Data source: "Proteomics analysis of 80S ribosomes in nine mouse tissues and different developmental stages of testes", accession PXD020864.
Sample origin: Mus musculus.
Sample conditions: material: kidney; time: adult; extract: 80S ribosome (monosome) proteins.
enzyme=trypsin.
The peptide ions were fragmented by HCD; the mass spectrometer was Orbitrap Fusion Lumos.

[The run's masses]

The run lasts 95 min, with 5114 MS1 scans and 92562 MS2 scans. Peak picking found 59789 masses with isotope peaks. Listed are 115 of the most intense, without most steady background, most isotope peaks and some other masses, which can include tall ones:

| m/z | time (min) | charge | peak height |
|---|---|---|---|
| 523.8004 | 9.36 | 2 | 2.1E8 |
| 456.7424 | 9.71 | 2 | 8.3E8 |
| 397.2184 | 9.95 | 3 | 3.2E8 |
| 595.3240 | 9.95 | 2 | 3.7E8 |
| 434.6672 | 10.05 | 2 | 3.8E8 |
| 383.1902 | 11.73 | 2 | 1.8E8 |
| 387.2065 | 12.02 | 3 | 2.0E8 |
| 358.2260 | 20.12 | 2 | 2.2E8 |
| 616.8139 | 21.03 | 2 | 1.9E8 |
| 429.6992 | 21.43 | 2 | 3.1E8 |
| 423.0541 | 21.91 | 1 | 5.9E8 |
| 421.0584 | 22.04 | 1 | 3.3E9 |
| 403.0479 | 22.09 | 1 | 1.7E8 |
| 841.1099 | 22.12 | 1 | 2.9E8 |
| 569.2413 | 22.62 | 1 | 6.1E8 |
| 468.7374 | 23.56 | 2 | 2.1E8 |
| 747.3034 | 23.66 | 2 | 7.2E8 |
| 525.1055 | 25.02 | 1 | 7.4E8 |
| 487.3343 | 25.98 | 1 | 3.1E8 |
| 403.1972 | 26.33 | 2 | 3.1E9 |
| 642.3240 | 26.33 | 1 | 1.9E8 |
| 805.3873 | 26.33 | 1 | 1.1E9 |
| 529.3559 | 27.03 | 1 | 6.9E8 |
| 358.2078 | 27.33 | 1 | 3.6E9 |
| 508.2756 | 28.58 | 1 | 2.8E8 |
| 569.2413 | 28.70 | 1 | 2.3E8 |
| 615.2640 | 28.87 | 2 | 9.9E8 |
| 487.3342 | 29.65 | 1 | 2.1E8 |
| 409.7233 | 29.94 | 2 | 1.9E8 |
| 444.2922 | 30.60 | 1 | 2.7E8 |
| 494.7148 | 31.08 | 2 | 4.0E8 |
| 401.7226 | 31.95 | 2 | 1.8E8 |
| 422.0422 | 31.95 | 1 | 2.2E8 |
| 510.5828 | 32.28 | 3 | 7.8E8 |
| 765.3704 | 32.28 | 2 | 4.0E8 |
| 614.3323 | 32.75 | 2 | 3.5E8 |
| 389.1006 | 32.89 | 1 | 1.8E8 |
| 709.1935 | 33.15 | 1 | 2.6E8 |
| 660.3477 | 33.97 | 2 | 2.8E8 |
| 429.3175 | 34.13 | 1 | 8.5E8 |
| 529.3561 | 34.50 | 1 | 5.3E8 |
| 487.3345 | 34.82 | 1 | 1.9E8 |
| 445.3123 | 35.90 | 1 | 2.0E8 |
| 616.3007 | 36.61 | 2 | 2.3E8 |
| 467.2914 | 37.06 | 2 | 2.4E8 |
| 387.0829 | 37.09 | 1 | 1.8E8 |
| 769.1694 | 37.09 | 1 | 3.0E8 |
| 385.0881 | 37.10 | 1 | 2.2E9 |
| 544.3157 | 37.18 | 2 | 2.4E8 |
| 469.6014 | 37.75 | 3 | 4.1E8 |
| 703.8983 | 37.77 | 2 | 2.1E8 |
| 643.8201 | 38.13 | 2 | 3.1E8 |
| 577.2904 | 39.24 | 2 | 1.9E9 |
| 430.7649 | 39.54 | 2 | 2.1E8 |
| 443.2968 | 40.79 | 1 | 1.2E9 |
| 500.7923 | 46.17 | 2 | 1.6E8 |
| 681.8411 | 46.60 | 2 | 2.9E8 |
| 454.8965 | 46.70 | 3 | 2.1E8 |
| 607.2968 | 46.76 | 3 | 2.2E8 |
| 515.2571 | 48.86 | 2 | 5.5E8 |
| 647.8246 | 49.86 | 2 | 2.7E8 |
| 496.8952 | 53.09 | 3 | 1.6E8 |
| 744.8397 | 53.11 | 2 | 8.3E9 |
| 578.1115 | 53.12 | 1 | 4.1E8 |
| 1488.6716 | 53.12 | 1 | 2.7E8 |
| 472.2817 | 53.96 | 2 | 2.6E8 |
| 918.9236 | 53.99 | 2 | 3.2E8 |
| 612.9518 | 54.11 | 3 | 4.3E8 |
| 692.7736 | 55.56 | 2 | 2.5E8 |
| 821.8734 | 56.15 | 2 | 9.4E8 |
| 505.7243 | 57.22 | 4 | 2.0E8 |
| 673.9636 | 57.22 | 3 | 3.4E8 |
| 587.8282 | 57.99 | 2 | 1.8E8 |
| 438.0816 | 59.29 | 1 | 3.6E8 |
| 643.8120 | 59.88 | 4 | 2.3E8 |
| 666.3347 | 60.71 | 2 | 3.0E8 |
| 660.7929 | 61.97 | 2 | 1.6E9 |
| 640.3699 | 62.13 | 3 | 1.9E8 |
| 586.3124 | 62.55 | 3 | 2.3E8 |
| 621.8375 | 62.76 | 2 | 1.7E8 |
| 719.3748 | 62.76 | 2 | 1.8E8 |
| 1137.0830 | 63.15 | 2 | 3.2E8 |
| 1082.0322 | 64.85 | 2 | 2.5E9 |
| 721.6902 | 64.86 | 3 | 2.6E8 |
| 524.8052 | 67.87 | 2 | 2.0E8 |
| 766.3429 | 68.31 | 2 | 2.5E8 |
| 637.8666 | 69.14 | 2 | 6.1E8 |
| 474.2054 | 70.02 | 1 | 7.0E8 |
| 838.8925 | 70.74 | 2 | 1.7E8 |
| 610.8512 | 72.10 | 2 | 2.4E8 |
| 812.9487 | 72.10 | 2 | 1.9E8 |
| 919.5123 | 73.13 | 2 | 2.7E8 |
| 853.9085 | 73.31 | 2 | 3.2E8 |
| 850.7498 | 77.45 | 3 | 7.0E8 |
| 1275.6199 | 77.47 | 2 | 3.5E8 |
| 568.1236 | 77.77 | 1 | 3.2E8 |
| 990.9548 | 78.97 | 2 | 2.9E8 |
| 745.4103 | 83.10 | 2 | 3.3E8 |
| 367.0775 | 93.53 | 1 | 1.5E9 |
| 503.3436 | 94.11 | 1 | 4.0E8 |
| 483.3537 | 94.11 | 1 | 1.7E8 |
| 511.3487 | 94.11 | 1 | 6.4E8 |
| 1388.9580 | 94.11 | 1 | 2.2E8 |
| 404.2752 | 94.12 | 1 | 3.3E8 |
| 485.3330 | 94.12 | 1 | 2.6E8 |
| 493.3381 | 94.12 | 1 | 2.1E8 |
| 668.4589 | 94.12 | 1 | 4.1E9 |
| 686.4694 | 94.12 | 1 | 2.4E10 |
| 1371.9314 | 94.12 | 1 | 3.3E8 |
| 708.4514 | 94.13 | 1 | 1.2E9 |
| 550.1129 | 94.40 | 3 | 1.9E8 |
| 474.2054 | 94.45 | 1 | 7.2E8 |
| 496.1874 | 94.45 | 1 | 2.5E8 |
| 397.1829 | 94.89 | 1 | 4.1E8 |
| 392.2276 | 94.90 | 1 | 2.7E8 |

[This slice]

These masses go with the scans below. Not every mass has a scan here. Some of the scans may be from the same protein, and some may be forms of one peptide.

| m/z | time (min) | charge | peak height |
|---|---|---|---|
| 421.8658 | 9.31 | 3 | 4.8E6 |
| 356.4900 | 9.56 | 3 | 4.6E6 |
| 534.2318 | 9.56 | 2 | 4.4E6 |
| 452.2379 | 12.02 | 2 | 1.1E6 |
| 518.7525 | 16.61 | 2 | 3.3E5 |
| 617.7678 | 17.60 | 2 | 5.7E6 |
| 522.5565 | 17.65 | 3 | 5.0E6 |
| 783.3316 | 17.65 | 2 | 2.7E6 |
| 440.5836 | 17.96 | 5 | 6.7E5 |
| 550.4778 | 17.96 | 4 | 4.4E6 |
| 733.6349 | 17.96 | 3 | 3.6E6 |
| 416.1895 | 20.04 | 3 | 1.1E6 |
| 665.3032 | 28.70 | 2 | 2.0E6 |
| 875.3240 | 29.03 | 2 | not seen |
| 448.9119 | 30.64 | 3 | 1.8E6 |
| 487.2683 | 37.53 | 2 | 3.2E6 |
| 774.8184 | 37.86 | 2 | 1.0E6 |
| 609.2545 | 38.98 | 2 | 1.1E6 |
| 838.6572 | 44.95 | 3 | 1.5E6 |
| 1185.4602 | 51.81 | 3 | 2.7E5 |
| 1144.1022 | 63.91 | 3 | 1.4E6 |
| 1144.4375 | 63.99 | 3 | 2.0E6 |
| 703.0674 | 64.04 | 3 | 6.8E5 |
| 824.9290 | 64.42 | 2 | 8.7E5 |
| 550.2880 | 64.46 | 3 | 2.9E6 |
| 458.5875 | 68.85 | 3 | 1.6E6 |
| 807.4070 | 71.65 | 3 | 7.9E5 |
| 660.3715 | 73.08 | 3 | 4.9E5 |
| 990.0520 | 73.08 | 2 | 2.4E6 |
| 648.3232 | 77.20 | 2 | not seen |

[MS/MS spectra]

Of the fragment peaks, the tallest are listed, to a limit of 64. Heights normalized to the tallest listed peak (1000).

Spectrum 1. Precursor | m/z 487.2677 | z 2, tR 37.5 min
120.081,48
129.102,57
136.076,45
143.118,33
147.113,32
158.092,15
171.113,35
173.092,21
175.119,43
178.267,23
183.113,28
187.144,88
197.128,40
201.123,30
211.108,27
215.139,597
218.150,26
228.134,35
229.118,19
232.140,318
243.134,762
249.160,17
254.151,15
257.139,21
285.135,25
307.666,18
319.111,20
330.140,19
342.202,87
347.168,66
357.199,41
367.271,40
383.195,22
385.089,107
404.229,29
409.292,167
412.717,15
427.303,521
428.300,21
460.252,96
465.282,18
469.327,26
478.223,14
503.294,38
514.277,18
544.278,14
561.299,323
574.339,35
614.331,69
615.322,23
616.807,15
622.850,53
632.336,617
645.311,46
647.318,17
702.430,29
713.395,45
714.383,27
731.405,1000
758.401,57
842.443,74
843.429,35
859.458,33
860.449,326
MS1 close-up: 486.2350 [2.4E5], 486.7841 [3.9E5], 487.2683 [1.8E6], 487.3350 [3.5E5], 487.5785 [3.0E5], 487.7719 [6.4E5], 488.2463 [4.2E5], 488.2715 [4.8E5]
Peptide: IEVATLDGR (0.99)
Peak annotations: internal VA-CO (143.12), y1-NH3+ (158.09), internal VA (171.11), internal AT (173.09), y1+ (175.12), internal EV-CO (201.12), internal EV-H2O (211.11), a2+ (215.14), internal EV (229.12), y2+ (232.14), b2+ (243.13), y6-H2O++ (307.67), y3-NH3+ (330.14), b3+ (342.20), y3+ (347.17), y7-H2O++ (357.20), y4+ (460.25), y5-NH3+ (544.28), y5+ (561.30), y6-H2O+ (614.33), y6+ (632.34), y7-H2O+ (713.40), y7-NH3+ (714.38), y7+ (731.41), y8-H2O+ (842.44), y8-NH3+ (843.43), y8+ (860.45)

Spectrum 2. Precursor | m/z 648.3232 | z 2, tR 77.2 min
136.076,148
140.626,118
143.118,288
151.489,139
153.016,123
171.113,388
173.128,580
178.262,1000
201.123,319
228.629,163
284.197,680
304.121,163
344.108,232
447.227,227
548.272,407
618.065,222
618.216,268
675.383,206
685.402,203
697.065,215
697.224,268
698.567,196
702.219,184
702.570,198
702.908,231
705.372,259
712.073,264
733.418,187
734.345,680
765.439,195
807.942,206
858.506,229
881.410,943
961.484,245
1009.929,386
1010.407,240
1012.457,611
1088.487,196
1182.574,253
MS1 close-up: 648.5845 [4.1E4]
Peptide: LGLMFWTDQGK (0.99)
Peak annotations: a2+ (143.12), b2+ (171.11), b3+ (284.20), y4+ (447.23), y5+ (548.27), y6+ (734.35), y7+ (881.41), y8+ (1012.46), y10+ (1182.57)

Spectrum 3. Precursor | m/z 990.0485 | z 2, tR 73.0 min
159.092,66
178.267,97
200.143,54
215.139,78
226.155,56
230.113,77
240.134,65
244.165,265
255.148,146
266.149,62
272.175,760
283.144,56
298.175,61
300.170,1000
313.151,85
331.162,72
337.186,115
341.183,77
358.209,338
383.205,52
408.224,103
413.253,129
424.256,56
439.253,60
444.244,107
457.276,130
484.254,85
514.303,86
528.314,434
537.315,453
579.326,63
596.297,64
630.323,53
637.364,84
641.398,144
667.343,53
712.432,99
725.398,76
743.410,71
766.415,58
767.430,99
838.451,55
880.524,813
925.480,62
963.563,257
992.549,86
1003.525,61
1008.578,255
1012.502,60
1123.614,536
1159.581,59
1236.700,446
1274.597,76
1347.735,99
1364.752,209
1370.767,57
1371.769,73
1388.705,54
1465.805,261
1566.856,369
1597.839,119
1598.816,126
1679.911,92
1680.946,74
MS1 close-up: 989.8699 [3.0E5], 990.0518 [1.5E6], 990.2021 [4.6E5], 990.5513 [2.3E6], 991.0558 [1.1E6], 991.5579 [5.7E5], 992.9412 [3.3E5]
Peptide: WLITTQLDQPAAIAVNPK (0.99)
Peak annotations: immonium W (159.09), internal IT (215.14), internal TQ (230.11), internal PAA (240.13), y2+ (244.17), a2+ (272.18), b2+ (300.17), internal TTQ-H2O (313.15), internal TTQ (331.16), y3-NH3+ (341.18), y3+ (358.21), b3+ (413.25), internal PAAIA (424.26), internal ITTQ (444.24), y4+ (457.28), b4+ (514.30), y5+ (528.31), y6+ (641.40), y7+ (712.43), b6-H2O+ (725.40), b6+ (743.41), y9+ (880.52), y10+ (1008.58), y11+ (1123.61), y12+ (1236.70), y13-NH3+ (1347.74), y13+ (1364.75), y14+ (1465.81), y15+ (1566.86), y16+ (1679.91)
Likely also present: KPAAGLSAAPVPPAAAPLLDFSSDSVPPAPR, 3+, precursor 989.87. Ions: b2+ (226.16), y5+ (537.32), b11+ (963.56), y10+ (1012.50), y11+ (1159.58), y12+ (1274.60)

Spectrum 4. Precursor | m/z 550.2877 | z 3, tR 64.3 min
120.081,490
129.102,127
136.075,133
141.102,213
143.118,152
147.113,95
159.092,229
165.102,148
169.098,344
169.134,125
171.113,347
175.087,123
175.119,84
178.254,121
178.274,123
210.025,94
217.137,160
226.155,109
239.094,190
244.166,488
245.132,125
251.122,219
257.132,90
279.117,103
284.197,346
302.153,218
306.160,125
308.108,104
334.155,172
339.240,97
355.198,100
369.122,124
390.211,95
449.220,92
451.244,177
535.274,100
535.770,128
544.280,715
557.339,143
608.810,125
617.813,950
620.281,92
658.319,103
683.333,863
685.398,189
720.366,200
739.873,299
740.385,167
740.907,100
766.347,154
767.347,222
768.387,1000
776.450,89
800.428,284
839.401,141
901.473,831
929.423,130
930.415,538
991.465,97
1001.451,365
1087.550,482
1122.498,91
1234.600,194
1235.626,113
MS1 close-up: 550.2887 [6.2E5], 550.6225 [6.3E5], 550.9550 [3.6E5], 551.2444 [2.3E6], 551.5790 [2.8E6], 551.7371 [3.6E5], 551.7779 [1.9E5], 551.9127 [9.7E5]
Relative to scan 2, this peptide measures about 353.21 Da heavier. Shared peaks include that scan's b2+ and b3+. Shifted by that mass: that scan's y4+ to 800.43 (y7+ here), y5+ to 901.47 (y8+ here), y6+ to 1087.55 (y9+ here).
Peptide: LGLMFWTDQGKQPK (0.99)
Peak annotations: immonium F (120.08), y1-H2O+ (129.10), a2+ (143.12), y1+ (147.11), immonium W (159.09), b2+ (171.11), internal LM-CO (217.14), y2-H2O+ (226.16), y2+ (244.17), internal LM (245.13), internal MF-CO (251.12), internal MF (279.12), b3+ (284.20), internal GLM (302.15), internal FW-CO (306.16), internal FW (334.16), y3-NH3+ (355.20), internal GLMF (449.22), y8++ (451.24), y9-H2O++ (535.27), y9-NH3++ (535.77), y9++ (544.28), y5+ (557.34), y10-H2O++ (608.81), y10++ (617.81), y11++ (683.33), y6+ (685.40), y12++ (739.87), y13++ (768.39), y7+ (800.43), y8+ (901.47), y9+ (1087.55)

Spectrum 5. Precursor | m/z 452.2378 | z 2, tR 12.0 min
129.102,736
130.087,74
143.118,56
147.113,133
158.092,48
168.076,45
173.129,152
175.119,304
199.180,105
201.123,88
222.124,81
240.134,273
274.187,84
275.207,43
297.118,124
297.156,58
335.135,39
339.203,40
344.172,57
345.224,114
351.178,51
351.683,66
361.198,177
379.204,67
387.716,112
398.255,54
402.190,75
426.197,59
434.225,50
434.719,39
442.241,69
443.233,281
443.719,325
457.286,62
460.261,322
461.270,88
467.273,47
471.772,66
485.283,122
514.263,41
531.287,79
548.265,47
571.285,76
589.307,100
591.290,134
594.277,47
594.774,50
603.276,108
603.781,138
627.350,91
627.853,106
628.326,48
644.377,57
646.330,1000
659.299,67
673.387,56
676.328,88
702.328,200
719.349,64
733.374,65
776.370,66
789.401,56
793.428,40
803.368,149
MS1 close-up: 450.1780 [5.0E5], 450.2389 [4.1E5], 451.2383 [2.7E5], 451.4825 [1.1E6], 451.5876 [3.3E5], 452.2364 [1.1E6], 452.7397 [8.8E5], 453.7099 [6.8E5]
Peptide: EKGEVWR (0.99)
Peak annotations: y1-NH3+ (158.09), y1+ (175.12), b2-H2O+ (240.13), b3-H2O+ (297.16), y2-NH3+ (344.17), y2+ (361.20), y6-NH3++ (379.20), y6++ (387.72), b4-H2O+ (426.20), precursor-H2O++ (443.23), precursor-NH3++ (443.72), y4+ (589.31), y5-H2O+ (628.33), y5+ (646.33)

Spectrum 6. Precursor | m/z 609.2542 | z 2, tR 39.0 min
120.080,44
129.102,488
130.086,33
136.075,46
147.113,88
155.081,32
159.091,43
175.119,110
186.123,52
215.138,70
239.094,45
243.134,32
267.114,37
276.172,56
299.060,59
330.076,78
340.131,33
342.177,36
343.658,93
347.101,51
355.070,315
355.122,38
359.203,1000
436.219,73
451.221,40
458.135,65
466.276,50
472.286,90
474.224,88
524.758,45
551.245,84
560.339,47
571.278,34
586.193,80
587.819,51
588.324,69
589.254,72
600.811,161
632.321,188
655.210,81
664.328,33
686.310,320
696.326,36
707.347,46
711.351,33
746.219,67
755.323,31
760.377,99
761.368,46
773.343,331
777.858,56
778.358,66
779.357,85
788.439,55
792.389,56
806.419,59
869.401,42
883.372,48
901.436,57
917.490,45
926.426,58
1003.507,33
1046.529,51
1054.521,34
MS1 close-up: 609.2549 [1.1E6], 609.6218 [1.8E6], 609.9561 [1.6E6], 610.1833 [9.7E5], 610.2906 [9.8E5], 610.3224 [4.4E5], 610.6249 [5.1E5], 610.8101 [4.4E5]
Peptide: C(cam)ADQ(-nh3)QC(cam)IPSR (0.75)
Peak annotations: y1+ (175.12), y3-NH3+ (342.18), b3+ (347.10), internal DQ(-nh3)Q (355.12), y3+ (359.20), b4+ (458.14), y4+ (472.29), b5+ (586.19), y5+ (632.32), b6+ (746.22), y6+ (760.38)

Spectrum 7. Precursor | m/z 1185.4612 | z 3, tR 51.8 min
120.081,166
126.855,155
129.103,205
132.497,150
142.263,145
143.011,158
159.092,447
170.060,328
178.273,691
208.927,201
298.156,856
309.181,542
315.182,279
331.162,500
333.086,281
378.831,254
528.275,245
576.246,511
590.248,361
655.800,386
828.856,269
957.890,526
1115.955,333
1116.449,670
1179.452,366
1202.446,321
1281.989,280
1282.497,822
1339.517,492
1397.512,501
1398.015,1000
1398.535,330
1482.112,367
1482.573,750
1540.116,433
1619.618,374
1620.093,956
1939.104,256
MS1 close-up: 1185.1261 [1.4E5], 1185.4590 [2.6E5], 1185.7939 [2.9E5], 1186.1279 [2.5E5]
Peptide: WKC(cam)DGIDDC(cam)GDNSDEESC(cam)VPREC(cam)TESEFR with an M+2 precursor (0.75) or WKC(cam)DGIDDC(cam)GDN(deam)SDEESC(cam)VPREC(cam)TESEFR with an M+1 precursor (0.15)
Deamidation and a 13C precursor both add about 1 Da.
Peak annotations for the first candidate: immonium F (120.08), immonium W (159.09), b2-NH3+ (298.16), b2+ (315.18), internal C(cam)DG (333.09), b4+ (590.25), y10++ (655.80), y13++ (828.86), y15++ (957.89), y18++ (1115.96), y18++ M+1 (1116.45), y21++ (1281.99), y21++ M+1 (1282.50), y22++ (1339.52), y27++ (1619.62)

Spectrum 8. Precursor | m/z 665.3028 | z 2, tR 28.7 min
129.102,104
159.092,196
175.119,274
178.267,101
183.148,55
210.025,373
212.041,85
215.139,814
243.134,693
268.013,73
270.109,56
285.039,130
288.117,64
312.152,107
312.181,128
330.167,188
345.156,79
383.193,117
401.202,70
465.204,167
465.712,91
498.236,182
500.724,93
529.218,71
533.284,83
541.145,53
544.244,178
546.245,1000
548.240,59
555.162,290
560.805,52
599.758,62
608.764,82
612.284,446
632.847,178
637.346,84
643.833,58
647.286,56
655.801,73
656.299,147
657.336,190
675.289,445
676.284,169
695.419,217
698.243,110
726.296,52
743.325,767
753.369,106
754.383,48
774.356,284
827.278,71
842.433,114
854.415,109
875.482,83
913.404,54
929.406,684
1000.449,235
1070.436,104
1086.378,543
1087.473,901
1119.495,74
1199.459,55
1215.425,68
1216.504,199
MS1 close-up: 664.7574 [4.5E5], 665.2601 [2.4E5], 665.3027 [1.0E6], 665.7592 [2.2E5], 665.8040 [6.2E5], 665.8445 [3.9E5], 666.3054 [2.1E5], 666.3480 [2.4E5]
Peptide: IESAWMNGEHR (0.99)
Peak annotations: immonium W (159.09), y1+ (175.12), a2+ (215.14), b2+ (243.13), internal ESA-H2O (270.11), internal ESA (288.12), b3-H2O+ (312.15), y2+ (312.18), b3+ (330.17), internal SAW (345.16), b4-H2O+ (383.19), b4+ (401.20), y7++ (465.20), y4+ (498.24), y8++ (500.72), y9++ (544.24), y10-H2O++ (599.76), y10++ (608.76), y5+ (612.28), precursor-H2O++ (656.30), y6-NH3+ (726.30), y6+ (743.33), y7+ (929.41), y8+ (1000.45), y9-NH3+ (1070.44), y9+ (1087.47), y10+ (1216.50)

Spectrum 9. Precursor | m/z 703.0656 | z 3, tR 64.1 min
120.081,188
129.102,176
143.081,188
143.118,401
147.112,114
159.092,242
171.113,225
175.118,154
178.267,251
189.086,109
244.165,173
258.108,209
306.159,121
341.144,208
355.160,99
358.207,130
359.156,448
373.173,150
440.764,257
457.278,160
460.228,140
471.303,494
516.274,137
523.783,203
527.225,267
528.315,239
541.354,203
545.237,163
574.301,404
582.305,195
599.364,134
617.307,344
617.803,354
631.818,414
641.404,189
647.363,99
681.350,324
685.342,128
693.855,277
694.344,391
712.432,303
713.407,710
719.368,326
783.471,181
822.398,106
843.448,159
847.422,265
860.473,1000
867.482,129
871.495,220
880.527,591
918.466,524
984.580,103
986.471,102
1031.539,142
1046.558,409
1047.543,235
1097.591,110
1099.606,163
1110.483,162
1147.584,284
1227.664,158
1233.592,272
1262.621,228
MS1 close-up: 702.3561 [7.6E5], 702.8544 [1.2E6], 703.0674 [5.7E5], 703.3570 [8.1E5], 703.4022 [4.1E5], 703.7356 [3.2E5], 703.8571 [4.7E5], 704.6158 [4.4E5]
Against scan 3, the neutral mass is about 128.09 Da heavier. Shared peaks include scan 3's y2+, y3+, y4+, y5+, y6+, y7+ and y9+. Moved by the same mass: that scan's b3+ to 541.35 (b4+ here), b6+ to 871.50 (b7+ here).
Peptide: KWLITTQLDQPAAIAVNPK (0.99)
Peak annotations: y1-H2O+ (129.10), y1+ (147.11), immonium W (159.09), y2+ (244.17), internal DQP (341.14), y3+ (358.21), y9++ (440.76), y4+ (457.28), y5+ (528.32), b4+ (541.35), y6+ (641.40), y7+ (712.43), y8+ (783.47), b7+ (871.50), y9+ (880.53), b8+ (984.58), b9+ (1099.61), b10+ (1227.66)
Likely also present: GISDLAQHYLMR, 2+, precursor 702.36. Ions: b2+ (171.11), y1+ (175.12), y2+ (306.16), b4+ (373.17), y4+ (582.31), y5+ (719.37), y6+ (847.42), y8+ (1031.54), y10+ (1233.59)

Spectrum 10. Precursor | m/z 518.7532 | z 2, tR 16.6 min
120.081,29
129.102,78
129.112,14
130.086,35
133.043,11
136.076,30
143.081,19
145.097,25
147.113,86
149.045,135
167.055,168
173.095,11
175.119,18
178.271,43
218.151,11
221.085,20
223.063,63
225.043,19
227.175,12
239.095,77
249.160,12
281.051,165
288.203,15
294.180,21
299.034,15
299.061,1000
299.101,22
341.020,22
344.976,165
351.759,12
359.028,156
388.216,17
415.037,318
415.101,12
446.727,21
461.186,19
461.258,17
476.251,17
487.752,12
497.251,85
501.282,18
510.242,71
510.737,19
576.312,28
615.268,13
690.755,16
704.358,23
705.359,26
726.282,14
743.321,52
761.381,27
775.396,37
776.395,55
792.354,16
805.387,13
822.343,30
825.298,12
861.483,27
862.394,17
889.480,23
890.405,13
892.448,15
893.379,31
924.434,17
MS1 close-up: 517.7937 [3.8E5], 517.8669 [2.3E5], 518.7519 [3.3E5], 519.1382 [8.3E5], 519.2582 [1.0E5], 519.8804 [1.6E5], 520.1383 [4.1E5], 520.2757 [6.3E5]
Peptide: (carb)-TC(cam)RPGQFK (0.35)
Peak annotations: immonium F (120.08), y1-H2O+ (129.10), immonium R (129.11), y1-NH3+ (130.09), immonium C(cam) (133.04), y1+ (147.11), y2+ (294.18), y7++ (446.73), b3+ (461.19), precursor-NH3++ (510.24), y5+ (576.31), b5+ (615.27), b6+ (743.32), a7+ (862.39), b7+ (890.41), y7+ (892.45)

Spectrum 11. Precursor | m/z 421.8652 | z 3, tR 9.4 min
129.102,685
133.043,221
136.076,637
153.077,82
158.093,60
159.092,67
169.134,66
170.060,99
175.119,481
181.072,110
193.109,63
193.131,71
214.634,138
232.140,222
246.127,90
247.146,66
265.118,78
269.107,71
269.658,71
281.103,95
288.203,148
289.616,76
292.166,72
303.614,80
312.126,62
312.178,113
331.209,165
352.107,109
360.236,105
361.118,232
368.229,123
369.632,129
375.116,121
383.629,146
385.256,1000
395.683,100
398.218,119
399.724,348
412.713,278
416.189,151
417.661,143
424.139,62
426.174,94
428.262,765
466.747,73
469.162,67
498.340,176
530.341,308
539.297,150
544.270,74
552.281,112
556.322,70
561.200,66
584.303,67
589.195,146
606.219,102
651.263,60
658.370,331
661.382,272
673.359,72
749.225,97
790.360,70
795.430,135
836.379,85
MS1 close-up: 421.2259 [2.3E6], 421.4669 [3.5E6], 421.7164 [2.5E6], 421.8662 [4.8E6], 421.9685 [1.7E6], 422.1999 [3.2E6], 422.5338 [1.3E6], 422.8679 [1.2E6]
Peptide: C(cam)GNHHC(cam)IPLR (0.99)
Peak annotations: a1+ (133.04), y1-NH3+ (158.09), y1+ (175.12), y3++ (193.13), y2+ (288.20), b5++ (303.61), y3-NH3+ (368.23), b6-NH3++ (375.12), b6++ (383.63), y3+ (385.26), y6++ (398.22), precursor-NH3+++ (416.19), y7++ (466.75), b4+ (469.16), y4+ (498.34), y9++ (552.28), b5-NH3+ (589.20), b5+ (606.22), y5+ (658.37), b6-NH3+ (749.23), y6+ (795.43)

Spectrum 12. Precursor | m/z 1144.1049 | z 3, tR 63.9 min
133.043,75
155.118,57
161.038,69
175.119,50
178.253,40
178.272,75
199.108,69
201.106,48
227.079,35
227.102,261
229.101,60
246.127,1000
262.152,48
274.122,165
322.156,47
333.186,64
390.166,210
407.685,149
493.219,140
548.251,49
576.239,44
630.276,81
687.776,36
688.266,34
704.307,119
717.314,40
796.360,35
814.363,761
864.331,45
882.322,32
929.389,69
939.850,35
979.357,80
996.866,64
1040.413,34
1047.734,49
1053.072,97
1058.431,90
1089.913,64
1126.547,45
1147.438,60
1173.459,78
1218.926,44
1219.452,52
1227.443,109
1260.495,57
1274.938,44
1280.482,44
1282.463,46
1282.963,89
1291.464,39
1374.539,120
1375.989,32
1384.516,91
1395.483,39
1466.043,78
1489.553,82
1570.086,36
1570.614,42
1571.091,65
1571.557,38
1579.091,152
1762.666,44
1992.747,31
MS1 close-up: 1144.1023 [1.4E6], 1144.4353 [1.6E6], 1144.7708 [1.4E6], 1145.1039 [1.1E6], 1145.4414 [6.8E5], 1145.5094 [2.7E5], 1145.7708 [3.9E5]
Peptide: C(cam)IPEYWQC(cam)DSVDDC(cam)LDNSDEDPSHC(cam)ASR (0.99)
Peak annotations: a1+ (133.04), y1+ (175.12), internal PE-CO (199.11), internal PE (227.10), a2+ (246.13), y2+ (262.15), b2+ (274.12), y3+ (333.19), internal PEY (390.17), y7++ (407.69), y4+ (493.22), y5+ (630.28), y12++ (687.78), internal PEYWQ (704.31), y6+ (717.31), y7-H2O+ (796.36), y7+ (814.36), internal PEYWQC(cam) (864.33), y8+ (929.39), y17++ (996.87), y9-H2O+ (1040.41), y26+++ (1053.07), y9+ (1058.43), y19++ (1089.91), y20++ (1147.44), y10+ (1173.46), y21-NH3++ (1218.93), y21++ (1227.44), y11+ (1260.50), y22-H2O++ (1282.46), y22-NH3++ (1282.96), y22++ (1291.46), y12+ (1374.54), y23-NH3++ (1375.99), y23++ (1384.52), y24++ (1466.04), y13+ (1489.55), y26-H2O++ (1570.09), y26++ (1579.09), y15+ (1762.67), y17+ (1992.75)

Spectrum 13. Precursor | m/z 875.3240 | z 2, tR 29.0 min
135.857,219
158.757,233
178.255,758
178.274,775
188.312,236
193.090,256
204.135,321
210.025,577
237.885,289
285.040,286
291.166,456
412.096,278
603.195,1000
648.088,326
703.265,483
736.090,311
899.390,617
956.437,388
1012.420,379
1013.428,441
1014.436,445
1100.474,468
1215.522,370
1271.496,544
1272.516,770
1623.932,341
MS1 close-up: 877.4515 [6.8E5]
Peptide: DC(cam)SDGSDESDLC(cam)PHR (0.60)
Peak annotations: y8+ (1013.43), y8+ M+1 (1014.44), y10+ (1215.52), y11+ (1272.52)

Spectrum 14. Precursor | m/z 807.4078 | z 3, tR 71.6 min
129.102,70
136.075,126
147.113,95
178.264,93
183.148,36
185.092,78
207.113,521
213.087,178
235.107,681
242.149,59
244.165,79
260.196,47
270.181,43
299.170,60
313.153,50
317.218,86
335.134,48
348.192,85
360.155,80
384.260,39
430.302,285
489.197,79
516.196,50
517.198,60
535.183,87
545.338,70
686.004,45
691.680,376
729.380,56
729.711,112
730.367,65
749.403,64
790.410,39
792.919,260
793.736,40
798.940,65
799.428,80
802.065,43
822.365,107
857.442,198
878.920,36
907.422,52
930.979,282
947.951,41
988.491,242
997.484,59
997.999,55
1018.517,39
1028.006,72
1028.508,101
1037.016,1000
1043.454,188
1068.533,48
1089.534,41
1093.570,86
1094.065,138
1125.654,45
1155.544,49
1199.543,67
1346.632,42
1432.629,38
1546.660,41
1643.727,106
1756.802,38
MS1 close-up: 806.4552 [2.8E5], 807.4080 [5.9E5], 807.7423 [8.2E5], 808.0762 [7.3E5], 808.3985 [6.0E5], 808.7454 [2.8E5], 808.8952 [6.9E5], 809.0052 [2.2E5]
Peptide: AYLPDFESGSNNPVREVDLGLK (0.99)
Peak annotations: y1-H2O+ (129.10), immonium Y (136.08), y1+ (147.11), internal PD-CO (185.09), a2+ (207.11), internal PD (213.09), b2+ (235.11), y2+ (260.20), y3+ (317.22), b3+ (348.19), internal PDF (360.16), y4+ (430.30), internal PDFE (489.20), y19+++ (691.68), y14++ (749.40), y15++ (792.92), y16++ (857.44), y17++ (930.98), y18++ (988.49), y19-H2O++ (1028.01), y19-NH3++ (1028.51), y19++ (1037.02), y10+ (1125.65)

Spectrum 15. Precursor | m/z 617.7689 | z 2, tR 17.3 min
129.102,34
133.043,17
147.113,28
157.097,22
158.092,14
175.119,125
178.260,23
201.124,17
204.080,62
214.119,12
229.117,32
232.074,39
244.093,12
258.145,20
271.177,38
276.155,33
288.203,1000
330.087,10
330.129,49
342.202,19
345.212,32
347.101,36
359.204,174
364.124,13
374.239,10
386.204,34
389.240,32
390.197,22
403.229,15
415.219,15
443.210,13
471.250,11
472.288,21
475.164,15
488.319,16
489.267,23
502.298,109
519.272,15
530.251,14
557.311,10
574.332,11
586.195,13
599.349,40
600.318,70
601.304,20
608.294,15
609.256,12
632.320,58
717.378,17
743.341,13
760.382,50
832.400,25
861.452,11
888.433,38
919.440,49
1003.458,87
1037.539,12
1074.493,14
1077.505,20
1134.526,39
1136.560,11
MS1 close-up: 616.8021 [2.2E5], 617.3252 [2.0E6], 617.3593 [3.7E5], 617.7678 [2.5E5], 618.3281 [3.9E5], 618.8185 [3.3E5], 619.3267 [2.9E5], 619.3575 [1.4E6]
Peptide: C(cam)ADQQC(cam)IPSR (0.99)
Peak annotations: a1+ (133.04), y1-NH3+ (158.09), y1+ (175.12), a2+ (204.08), b2+ (232.07), b3+ (347.10), y3+ (359.20), y4+ (472.29), b4+ (475.16), b5-NH3+ (586.20), precursor-NH3++ (609.26), y5+ (632.32), y6-NH3+ (743.34), y6+ (760.38), y7+ (888.43), y8+ (1003.46), y9+ (1074.49)
Likely also present: VGGTSDVEVNEK, 2+, precursor 617.30. Ions: y1+ (147.11), b2+ (157.10), b3+ (214.12), y2+ (276.16), y3+ (390.20), y4+ (489.27), y6+ (717.38), y7+ (832.40), y8+ (919.44), y10+ (1077.51), y11+ (1134.53)

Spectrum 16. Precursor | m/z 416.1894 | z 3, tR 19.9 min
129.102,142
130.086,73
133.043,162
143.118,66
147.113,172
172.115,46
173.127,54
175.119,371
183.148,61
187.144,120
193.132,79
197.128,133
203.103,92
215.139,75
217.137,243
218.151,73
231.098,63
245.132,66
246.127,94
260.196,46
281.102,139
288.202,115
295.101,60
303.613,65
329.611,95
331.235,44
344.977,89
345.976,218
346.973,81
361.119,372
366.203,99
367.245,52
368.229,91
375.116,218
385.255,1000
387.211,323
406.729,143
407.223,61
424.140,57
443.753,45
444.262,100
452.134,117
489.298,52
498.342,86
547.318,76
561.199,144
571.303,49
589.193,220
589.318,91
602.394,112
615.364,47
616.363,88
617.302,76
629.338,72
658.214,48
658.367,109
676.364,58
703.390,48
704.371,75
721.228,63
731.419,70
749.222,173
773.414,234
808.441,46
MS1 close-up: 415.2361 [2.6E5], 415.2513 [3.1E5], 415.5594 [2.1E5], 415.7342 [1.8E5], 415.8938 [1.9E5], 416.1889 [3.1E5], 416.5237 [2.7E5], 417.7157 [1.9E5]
Relative to scan 11, the neutral mass is about 17.03 Da lighter. Shared peaks include scan 11's y1+, y2+, y3+, y3++, y4+ and y5+. Moved by the same mass, divided by the ion's charge: that scan's b4+ to 452.13, b5+ to 589.19, b5++ to 295.10, b6++ to 375.12.
Peptide: C(pyrocam)GNHHC(cam)IPLR (0.70)
Peak annotations: immonium C(cam) (133.04), y1+ (175.12), y3++ (193.13), y2+ (288.20), b5++ (295.10), y3-H2O+ (367.25), y3-NH3+ (368.23), b6++ (375.12), y3+ (385.26), a4+ (424.14), b4+ (452.13), y4+ (498.34), a5+ (561.20), b5+ (589.19), y5+ (658.37), a6+ (721.23), b6+ (749.22)

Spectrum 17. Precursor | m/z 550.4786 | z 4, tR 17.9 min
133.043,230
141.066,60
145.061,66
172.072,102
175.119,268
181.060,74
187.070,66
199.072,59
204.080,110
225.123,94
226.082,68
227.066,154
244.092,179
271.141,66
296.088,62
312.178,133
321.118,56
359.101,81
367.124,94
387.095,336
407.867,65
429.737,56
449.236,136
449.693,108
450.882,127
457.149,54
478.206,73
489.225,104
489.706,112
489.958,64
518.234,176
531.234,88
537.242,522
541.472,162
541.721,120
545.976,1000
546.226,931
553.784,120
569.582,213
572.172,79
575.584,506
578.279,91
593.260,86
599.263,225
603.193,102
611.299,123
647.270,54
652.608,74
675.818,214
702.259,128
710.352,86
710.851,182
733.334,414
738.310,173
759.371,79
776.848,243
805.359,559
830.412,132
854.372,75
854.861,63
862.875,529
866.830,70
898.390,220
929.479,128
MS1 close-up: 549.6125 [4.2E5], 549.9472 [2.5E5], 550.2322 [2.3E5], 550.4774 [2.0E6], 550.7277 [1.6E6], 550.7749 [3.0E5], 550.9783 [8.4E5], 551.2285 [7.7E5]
Peptide: QDC(cam)ADGSDEDRVLC(cam)EHHR (0.99)
Peak annotations: immonium C(cam) (133.04), internal GS (145.06), y1+ (175.12), internal AD (187.07), y3++ (225.12), b2-H2O+ (226.08), b2-NH3+ (227.07), b2+ (244.09), y2+ (312.18), b3-NH3+ (387.10), y9+++ (407.87), y3+ (449.24), y10+++ (450.88), b4-H2O+ (457.15), y11+++ (489.23), y16++++ (489.71), y16++++ M+1 (489.96), y12+++ (518.23), y13+++ (537.24), precursor-H2O++++ (545.98), precursor-NH3++++ (546.23), y8++ (553.78), b5-H2O+ (572.17), y14+++ (575.58), y4+ (578.28), y15+++ (599.26), y9++ (611.30), y16+++ (652.61), y10++ (675.82), y11++ (733.33), y5+ (738.31), y12++ (776.85), y13++ (805.36), y14++ (862.88), b15-H2O++ (866.83), y15++ (898.39)

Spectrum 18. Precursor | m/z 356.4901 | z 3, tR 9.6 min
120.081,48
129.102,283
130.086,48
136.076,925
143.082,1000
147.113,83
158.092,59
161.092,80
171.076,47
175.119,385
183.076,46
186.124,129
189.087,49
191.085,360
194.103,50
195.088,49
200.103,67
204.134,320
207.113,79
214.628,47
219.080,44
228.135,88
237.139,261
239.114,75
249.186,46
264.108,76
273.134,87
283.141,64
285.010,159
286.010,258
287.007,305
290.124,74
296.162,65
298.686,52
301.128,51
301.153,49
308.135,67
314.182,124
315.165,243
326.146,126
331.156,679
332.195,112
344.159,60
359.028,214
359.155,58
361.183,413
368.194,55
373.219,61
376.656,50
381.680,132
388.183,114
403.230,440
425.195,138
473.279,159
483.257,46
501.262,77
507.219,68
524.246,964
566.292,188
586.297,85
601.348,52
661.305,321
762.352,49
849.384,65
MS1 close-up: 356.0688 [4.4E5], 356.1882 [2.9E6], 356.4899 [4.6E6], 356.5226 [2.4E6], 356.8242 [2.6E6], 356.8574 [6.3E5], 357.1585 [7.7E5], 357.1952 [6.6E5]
Peptide: SMSTHYGER (0.99)
Peak annotations: immonium Y (136.08), y1-NH3+ (158.09), internal ST-CO (161.09), internal ST-H2O (171.08), y1+ (175.12), internal ST (189.09), a2+ (191.09), b2+ (219.08), internal TH (239.11), internal HY-CO (273.13), internal HY (301.13), internal STH-H2O (308.14), internal STH (326.15), y5++ (331.16), y3-NH3+ (344.16), y3+ (361.18), y6++ (381.68), y7++ (425.20), y4-NH3+ (507.22), y4+ (524.25), y5+ (661.31), y6+ (762.35), y7+ (849.38)

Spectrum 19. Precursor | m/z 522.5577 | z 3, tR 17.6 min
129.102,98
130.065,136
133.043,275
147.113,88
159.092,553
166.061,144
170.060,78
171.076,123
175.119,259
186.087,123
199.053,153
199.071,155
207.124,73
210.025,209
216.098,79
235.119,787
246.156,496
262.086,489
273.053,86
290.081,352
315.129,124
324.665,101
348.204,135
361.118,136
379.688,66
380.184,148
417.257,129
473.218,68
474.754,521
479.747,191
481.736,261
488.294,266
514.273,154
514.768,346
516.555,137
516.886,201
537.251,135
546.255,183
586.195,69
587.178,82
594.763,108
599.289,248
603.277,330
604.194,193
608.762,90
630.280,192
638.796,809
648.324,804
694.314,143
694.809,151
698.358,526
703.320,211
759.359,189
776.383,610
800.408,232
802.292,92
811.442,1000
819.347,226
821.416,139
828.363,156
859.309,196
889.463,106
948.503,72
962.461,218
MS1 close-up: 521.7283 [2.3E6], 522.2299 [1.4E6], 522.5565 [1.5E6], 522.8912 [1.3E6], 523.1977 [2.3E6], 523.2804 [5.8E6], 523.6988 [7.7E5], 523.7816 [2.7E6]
Peptide: C(cam)EANEWQC(cam)ANKR (0.99)
Peak annotations: a1+ (133.04), immonium W (159.09), y1+ (175.12), internal AN (186.09), a2+ (262.09), b2+ (290.08), internal EAN (315.13), y5++ (324.67), b3+ (361.12), y6-NH3++ (380.18), y3+ (417.26), y7-NH3++ (473.22), y7++ (481.74), y4+ (488.29), precursor-H2O+++ (516.56), precursor-NH3+++ (516.89), y8-H2O++ (537.25), y8++ (546.26), b5-H2O+ (586.20), b5-NH3+ (587.18), y9-NH3++ (594.76), y9++ (603.28), y10-NH3++ (630.28), y10++ (638.80), y5+ (648.32), y11-H2O++ (694.31), y11-NH3++ (694.81), y11++ (703.32), y6-NH3+ (759.36), y6+ (776.38), y7+ (962.46)

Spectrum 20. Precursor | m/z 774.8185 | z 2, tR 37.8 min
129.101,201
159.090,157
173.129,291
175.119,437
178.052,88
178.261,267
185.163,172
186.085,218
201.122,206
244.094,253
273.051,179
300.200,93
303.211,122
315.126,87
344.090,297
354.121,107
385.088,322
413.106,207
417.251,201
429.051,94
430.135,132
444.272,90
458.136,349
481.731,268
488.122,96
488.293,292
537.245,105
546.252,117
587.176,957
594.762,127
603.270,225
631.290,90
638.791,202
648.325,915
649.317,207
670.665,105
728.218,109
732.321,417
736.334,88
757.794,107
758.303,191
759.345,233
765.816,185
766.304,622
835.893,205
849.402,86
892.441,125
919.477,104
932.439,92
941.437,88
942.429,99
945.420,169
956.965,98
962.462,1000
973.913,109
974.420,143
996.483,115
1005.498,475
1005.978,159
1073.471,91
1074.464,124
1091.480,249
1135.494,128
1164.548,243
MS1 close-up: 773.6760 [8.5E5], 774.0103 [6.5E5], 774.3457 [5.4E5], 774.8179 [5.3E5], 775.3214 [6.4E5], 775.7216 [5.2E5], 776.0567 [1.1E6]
Compared with scan 19, the neutral mass is about 17.03 Da lighter. Recurring here: scan 19's y3+, y4+, y5+, y7+, y7++, y8++, y9++ and y10++. Shifted by that mass: that scan's b2+ to 273.05, b3+ to 344.09.
Peptide: C(pyrocam)EANEWQC(cam)ANKR (0.75)
Peak annotations: immonium W (159.09), y1+ (175.12), internal AN (186.09), internal NE (244.09), b2+ (273.05), y2+ (303.21), internal EAN (315.13), b3+ (344.09), y3+ (417.25), a4+ (430.14), b4+ (458.14), y7++ (481.73), y4+ (488.29), y8-H2O++ (537.25), y8++ (546.25), b5+ (587.18), y9-NH3++ (594.76), y9++ (603.27), y5-NH3+ (631.29), y10++ (638.79), y5+ (648.33), y6-NH3+ (759.35), precursor-H2O++ (765.82), precursor-NH3++ (766.30), y7-NH3+ (945.42), y7+ (962.46), y8-H2O+ (1073.47), y8-NH3+ (1074.46), y8+ (1091.48)

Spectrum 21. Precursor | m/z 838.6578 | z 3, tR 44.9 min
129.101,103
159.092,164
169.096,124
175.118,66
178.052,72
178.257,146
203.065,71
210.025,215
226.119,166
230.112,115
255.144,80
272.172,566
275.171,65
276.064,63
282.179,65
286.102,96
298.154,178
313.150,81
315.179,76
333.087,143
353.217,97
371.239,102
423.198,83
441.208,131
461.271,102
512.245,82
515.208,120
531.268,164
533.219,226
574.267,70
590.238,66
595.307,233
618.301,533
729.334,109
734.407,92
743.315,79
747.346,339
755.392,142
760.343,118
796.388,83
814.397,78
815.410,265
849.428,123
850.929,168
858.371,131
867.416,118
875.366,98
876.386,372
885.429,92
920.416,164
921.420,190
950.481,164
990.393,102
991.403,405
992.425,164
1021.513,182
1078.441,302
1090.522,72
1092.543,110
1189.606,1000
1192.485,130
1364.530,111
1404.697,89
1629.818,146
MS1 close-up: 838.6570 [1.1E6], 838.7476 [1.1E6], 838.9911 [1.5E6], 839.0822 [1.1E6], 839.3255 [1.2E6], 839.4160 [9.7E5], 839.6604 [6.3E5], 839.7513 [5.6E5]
Peptide: WKC(cam)DGIDDC(cam)GDNSDEESC(cam)VPR (0.99)
Peak annotations: immonium W (159.09), y1+ (175.12), y2-NH3+ (255.14), y2+ (272.17), internal C(cam)D (276.06), b2-NH3+ (298.15), b2+ (315.18), internal C(cam)DG (333.09), y3+ (371.24), y4+ (531.27), b4+ (590.24), y5+ (618.30), y6-H2O+ (729.33), b6-NH3+ (743.32), y6+ (747.35), b6+ (760.34), y7-H2O+ (858.37), b7+ (875.37), y7+ (876.39), b8+ (990.39), y8+ (991.40), y9+ (1078.44), y10+ (1192.49), y12+ (1364.53)
Likely also present: DSTQTPAIAPQSQPAATDSSVSVQK, 3+, precursor 838.75. Ions: b2+ (203.07), y2+ (275.17), y4+ (461.27), b5+ (533.22), y8+ (849.43), b9+ (885.43), y10+ (1021.51), y11+ (1092.54), y12+ (1189.61), y14+ (1404.70)

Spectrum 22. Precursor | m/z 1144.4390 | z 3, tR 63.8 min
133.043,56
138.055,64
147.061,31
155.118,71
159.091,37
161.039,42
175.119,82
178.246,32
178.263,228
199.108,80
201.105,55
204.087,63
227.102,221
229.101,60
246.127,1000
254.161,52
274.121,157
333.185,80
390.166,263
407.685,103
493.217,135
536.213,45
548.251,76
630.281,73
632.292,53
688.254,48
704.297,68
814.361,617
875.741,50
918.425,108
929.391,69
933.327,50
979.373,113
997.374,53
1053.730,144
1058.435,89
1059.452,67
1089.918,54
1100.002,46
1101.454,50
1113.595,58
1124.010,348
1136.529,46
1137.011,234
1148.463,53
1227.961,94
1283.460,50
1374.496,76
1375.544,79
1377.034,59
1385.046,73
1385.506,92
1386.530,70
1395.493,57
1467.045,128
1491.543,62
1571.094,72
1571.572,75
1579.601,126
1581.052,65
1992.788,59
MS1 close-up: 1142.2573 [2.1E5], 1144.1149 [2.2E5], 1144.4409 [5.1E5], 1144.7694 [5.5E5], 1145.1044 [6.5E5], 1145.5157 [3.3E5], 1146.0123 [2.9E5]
Peptide: C(cam)IPEYWQC(cam)DSVDDC(cam)LDNSDEDPSHC(cam)ASR with an M+1 precursor (0.80) or C(cam)IPEYWQC(cam)DSVDDC(cam)LDN(deam)SDEDPSHC(cam)ASR (0.05)
Deamidation and a 13C precursor both add about 1 Da.
Peak annotations for the first candidate: a1+ (133.04), immonium W (159.09), y1+ (175.12), a2+ (246.13), b2+ (274.12), y3+ (333.19), internal PEY (390.17), y7++ (407.69), y4+ (493.22), y5+ (630.28), y7+ (814.36), y8+ (929.39), y9+ (1058.44), y19++ (1089.92)

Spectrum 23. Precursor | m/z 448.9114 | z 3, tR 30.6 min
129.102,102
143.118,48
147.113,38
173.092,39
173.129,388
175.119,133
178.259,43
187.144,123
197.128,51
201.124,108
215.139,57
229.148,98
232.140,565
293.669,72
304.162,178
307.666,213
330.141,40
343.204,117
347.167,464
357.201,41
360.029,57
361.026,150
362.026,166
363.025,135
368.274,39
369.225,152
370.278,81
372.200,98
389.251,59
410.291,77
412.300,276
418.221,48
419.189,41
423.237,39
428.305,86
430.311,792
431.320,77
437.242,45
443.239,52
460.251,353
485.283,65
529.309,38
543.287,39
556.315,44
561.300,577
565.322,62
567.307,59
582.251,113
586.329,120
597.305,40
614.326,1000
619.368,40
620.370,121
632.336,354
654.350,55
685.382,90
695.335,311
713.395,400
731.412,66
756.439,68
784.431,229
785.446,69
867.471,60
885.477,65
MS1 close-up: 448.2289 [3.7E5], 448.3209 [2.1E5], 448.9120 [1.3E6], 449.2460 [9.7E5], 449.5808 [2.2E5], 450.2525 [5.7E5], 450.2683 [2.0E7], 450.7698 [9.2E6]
Against scan 1, this peptide measures about 371.19 Da heavier. The peaks in common include that scan's y1+, y2+, y3+, y4+, y5+ and y6+. Moved by the same mass: that scan's b2+ to 614.33 (b5+ here), b3+ to 713.40 (b6+ here).
Peptide: SQRIEVATLDGR (0.99)
Peak annotations: internal AT (173.09), y1+ (175.12), internal TL-CO (187.14), internal TL-H2O (197.13), internal TL (215.14), y2+ (232.14), b5++ (307.67), y3-NH3+ (330.14), y3+ (347.17), b6++ (357.20), b3+ (372.20), b8++ (443.24), y4+ (460.25), b4+ (485.28), y5-H2O+ (543.29), y10-H2O++ (556.32), y5+ (561.30), y10++ (565.32), a5+ (586.33), b5-NH3+ (597.31), b5+ (614.33), y6+ (632.34), b6+ (713.40), a7+ (756.44), b7+ (784.43), b8-H2O+ (867.47), b8+ (885.48)

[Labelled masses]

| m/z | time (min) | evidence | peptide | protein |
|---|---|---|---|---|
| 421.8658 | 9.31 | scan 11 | C(cam)GNHHC(cam)IPLR | Lrp2 |
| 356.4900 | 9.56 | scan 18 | SMSTHYGER | Lrp2 |
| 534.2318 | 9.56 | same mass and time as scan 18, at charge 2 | SMSTHYGER | Lrp2 |
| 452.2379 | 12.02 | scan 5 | EKGEVWR | Lrp2 |
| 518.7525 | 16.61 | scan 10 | (carb)-TC(cam)RPGQFK (only a guess) | Lrp2, if the peptide is right |
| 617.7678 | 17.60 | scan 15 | C(cam)ADQQC(cam)IPSR | Lrp2 |
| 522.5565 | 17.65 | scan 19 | C(cam)EANEWQC(cam)ANKR | Lrp2 |
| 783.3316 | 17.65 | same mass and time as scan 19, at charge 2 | C(cam)EANEWQC(cam)ANKR | Lrp2 |
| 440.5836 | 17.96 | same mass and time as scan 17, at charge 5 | QDC(cam)ADGSDEDRVLC(cam)EHHR | Lrp2 |
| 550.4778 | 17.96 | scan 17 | QDC(cam)ADGSDEDRVLC(cam)EHHR | Lrp2 |
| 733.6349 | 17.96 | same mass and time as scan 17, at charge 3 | QDC(cam)ADGSDEDRVLC(cam)EHHR | Lrp2 |
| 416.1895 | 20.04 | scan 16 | C(pyrocam)GNHHC(cam)IPLR (uncertain) | Lrp2, if the peptide is right |
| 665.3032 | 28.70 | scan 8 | IESAWMNGEHR | Lrp2 |
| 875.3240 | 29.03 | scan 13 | DC(cam)SDGSDESDLC(cam)PHR (uncertain) | Lrp2, if the peptide is right |
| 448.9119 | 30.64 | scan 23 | SQRIEVATLDGR | Lrp2 |
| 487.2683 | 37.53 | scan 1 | IEVATLDGR | Lrp2 |
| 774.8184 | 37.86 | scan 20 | C(pyrocam)EANEWQC(cam)ANKR (uncertain) | Lrp2, if the peptide is right |
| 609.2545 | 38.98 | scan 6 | C(cam)ADQ(-nh3)QC(cam)IPSR (uncertain) | Lrp2, if the peptide is right |
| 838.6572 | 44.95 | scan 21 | WKC(cam)DGIDDC(cam)GDNSDEESC(cam)VPR | Lrp2 |
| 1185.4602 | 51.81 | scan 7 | WKC(cam)DGIDDC(cam)GDNSDEESC(cam)VPREC(cam)TESEFR with an M+2 precursor (uncertain) | Lrp2 |
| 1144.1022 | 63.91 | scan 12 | C(cam)IPEYWQC(cam)DSVDDC(cam)LDNSDEDPSHC(cam)ASR | Lrp2 |
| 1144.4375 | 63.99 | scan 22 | C(cam)IPEYWQC(cam)DSVDDC(cam)LDNSDEDPSHC(cam)ASR with an M+1 precursor (uncertain) | Lrp2 |
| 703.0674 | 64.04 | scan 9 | KWLITTQLDQPAAIAVNPK | Lrp2 |
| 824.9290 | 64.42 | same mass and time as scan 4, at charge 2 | LGLMFWTDQGKQPK | Lrp2 |
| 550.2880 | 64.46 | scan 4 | LGLMFWTDQGKQPK | Lrp2 |
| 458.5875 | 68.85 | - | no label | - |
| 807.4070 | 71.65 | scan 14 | AYLPDFESGSNNPVREVDLGLK | Lrp2 |
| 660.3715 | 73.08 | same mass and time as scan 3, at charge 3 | WLITTQLDQPAAIAVNPK | Lrp2 |
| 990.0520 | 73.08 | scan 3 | WLITTQLDQPAAIAVNPK | Lrp2 |
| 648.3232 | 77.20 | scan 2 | LGLMFWTDQGK | Lrp2 |

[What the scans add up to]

- Scans 1, 2, 3, 4, 5, 7, 8, 9, 11, 12, 14, 15, 17, 18, 19, 21, 22 and 23: 17 peptides of Low-density lipoprotein receptor-related protein 2 (Lrp2, A2ARV4). These scans cover residues 3578-3635, 3729-3777, 4040-4048, 4120-4141, 4165-4176, 4179-4222 and 4292-4298 of its 4660 residues. Scans 6, 10, 13, 16 and 20 may belong here too.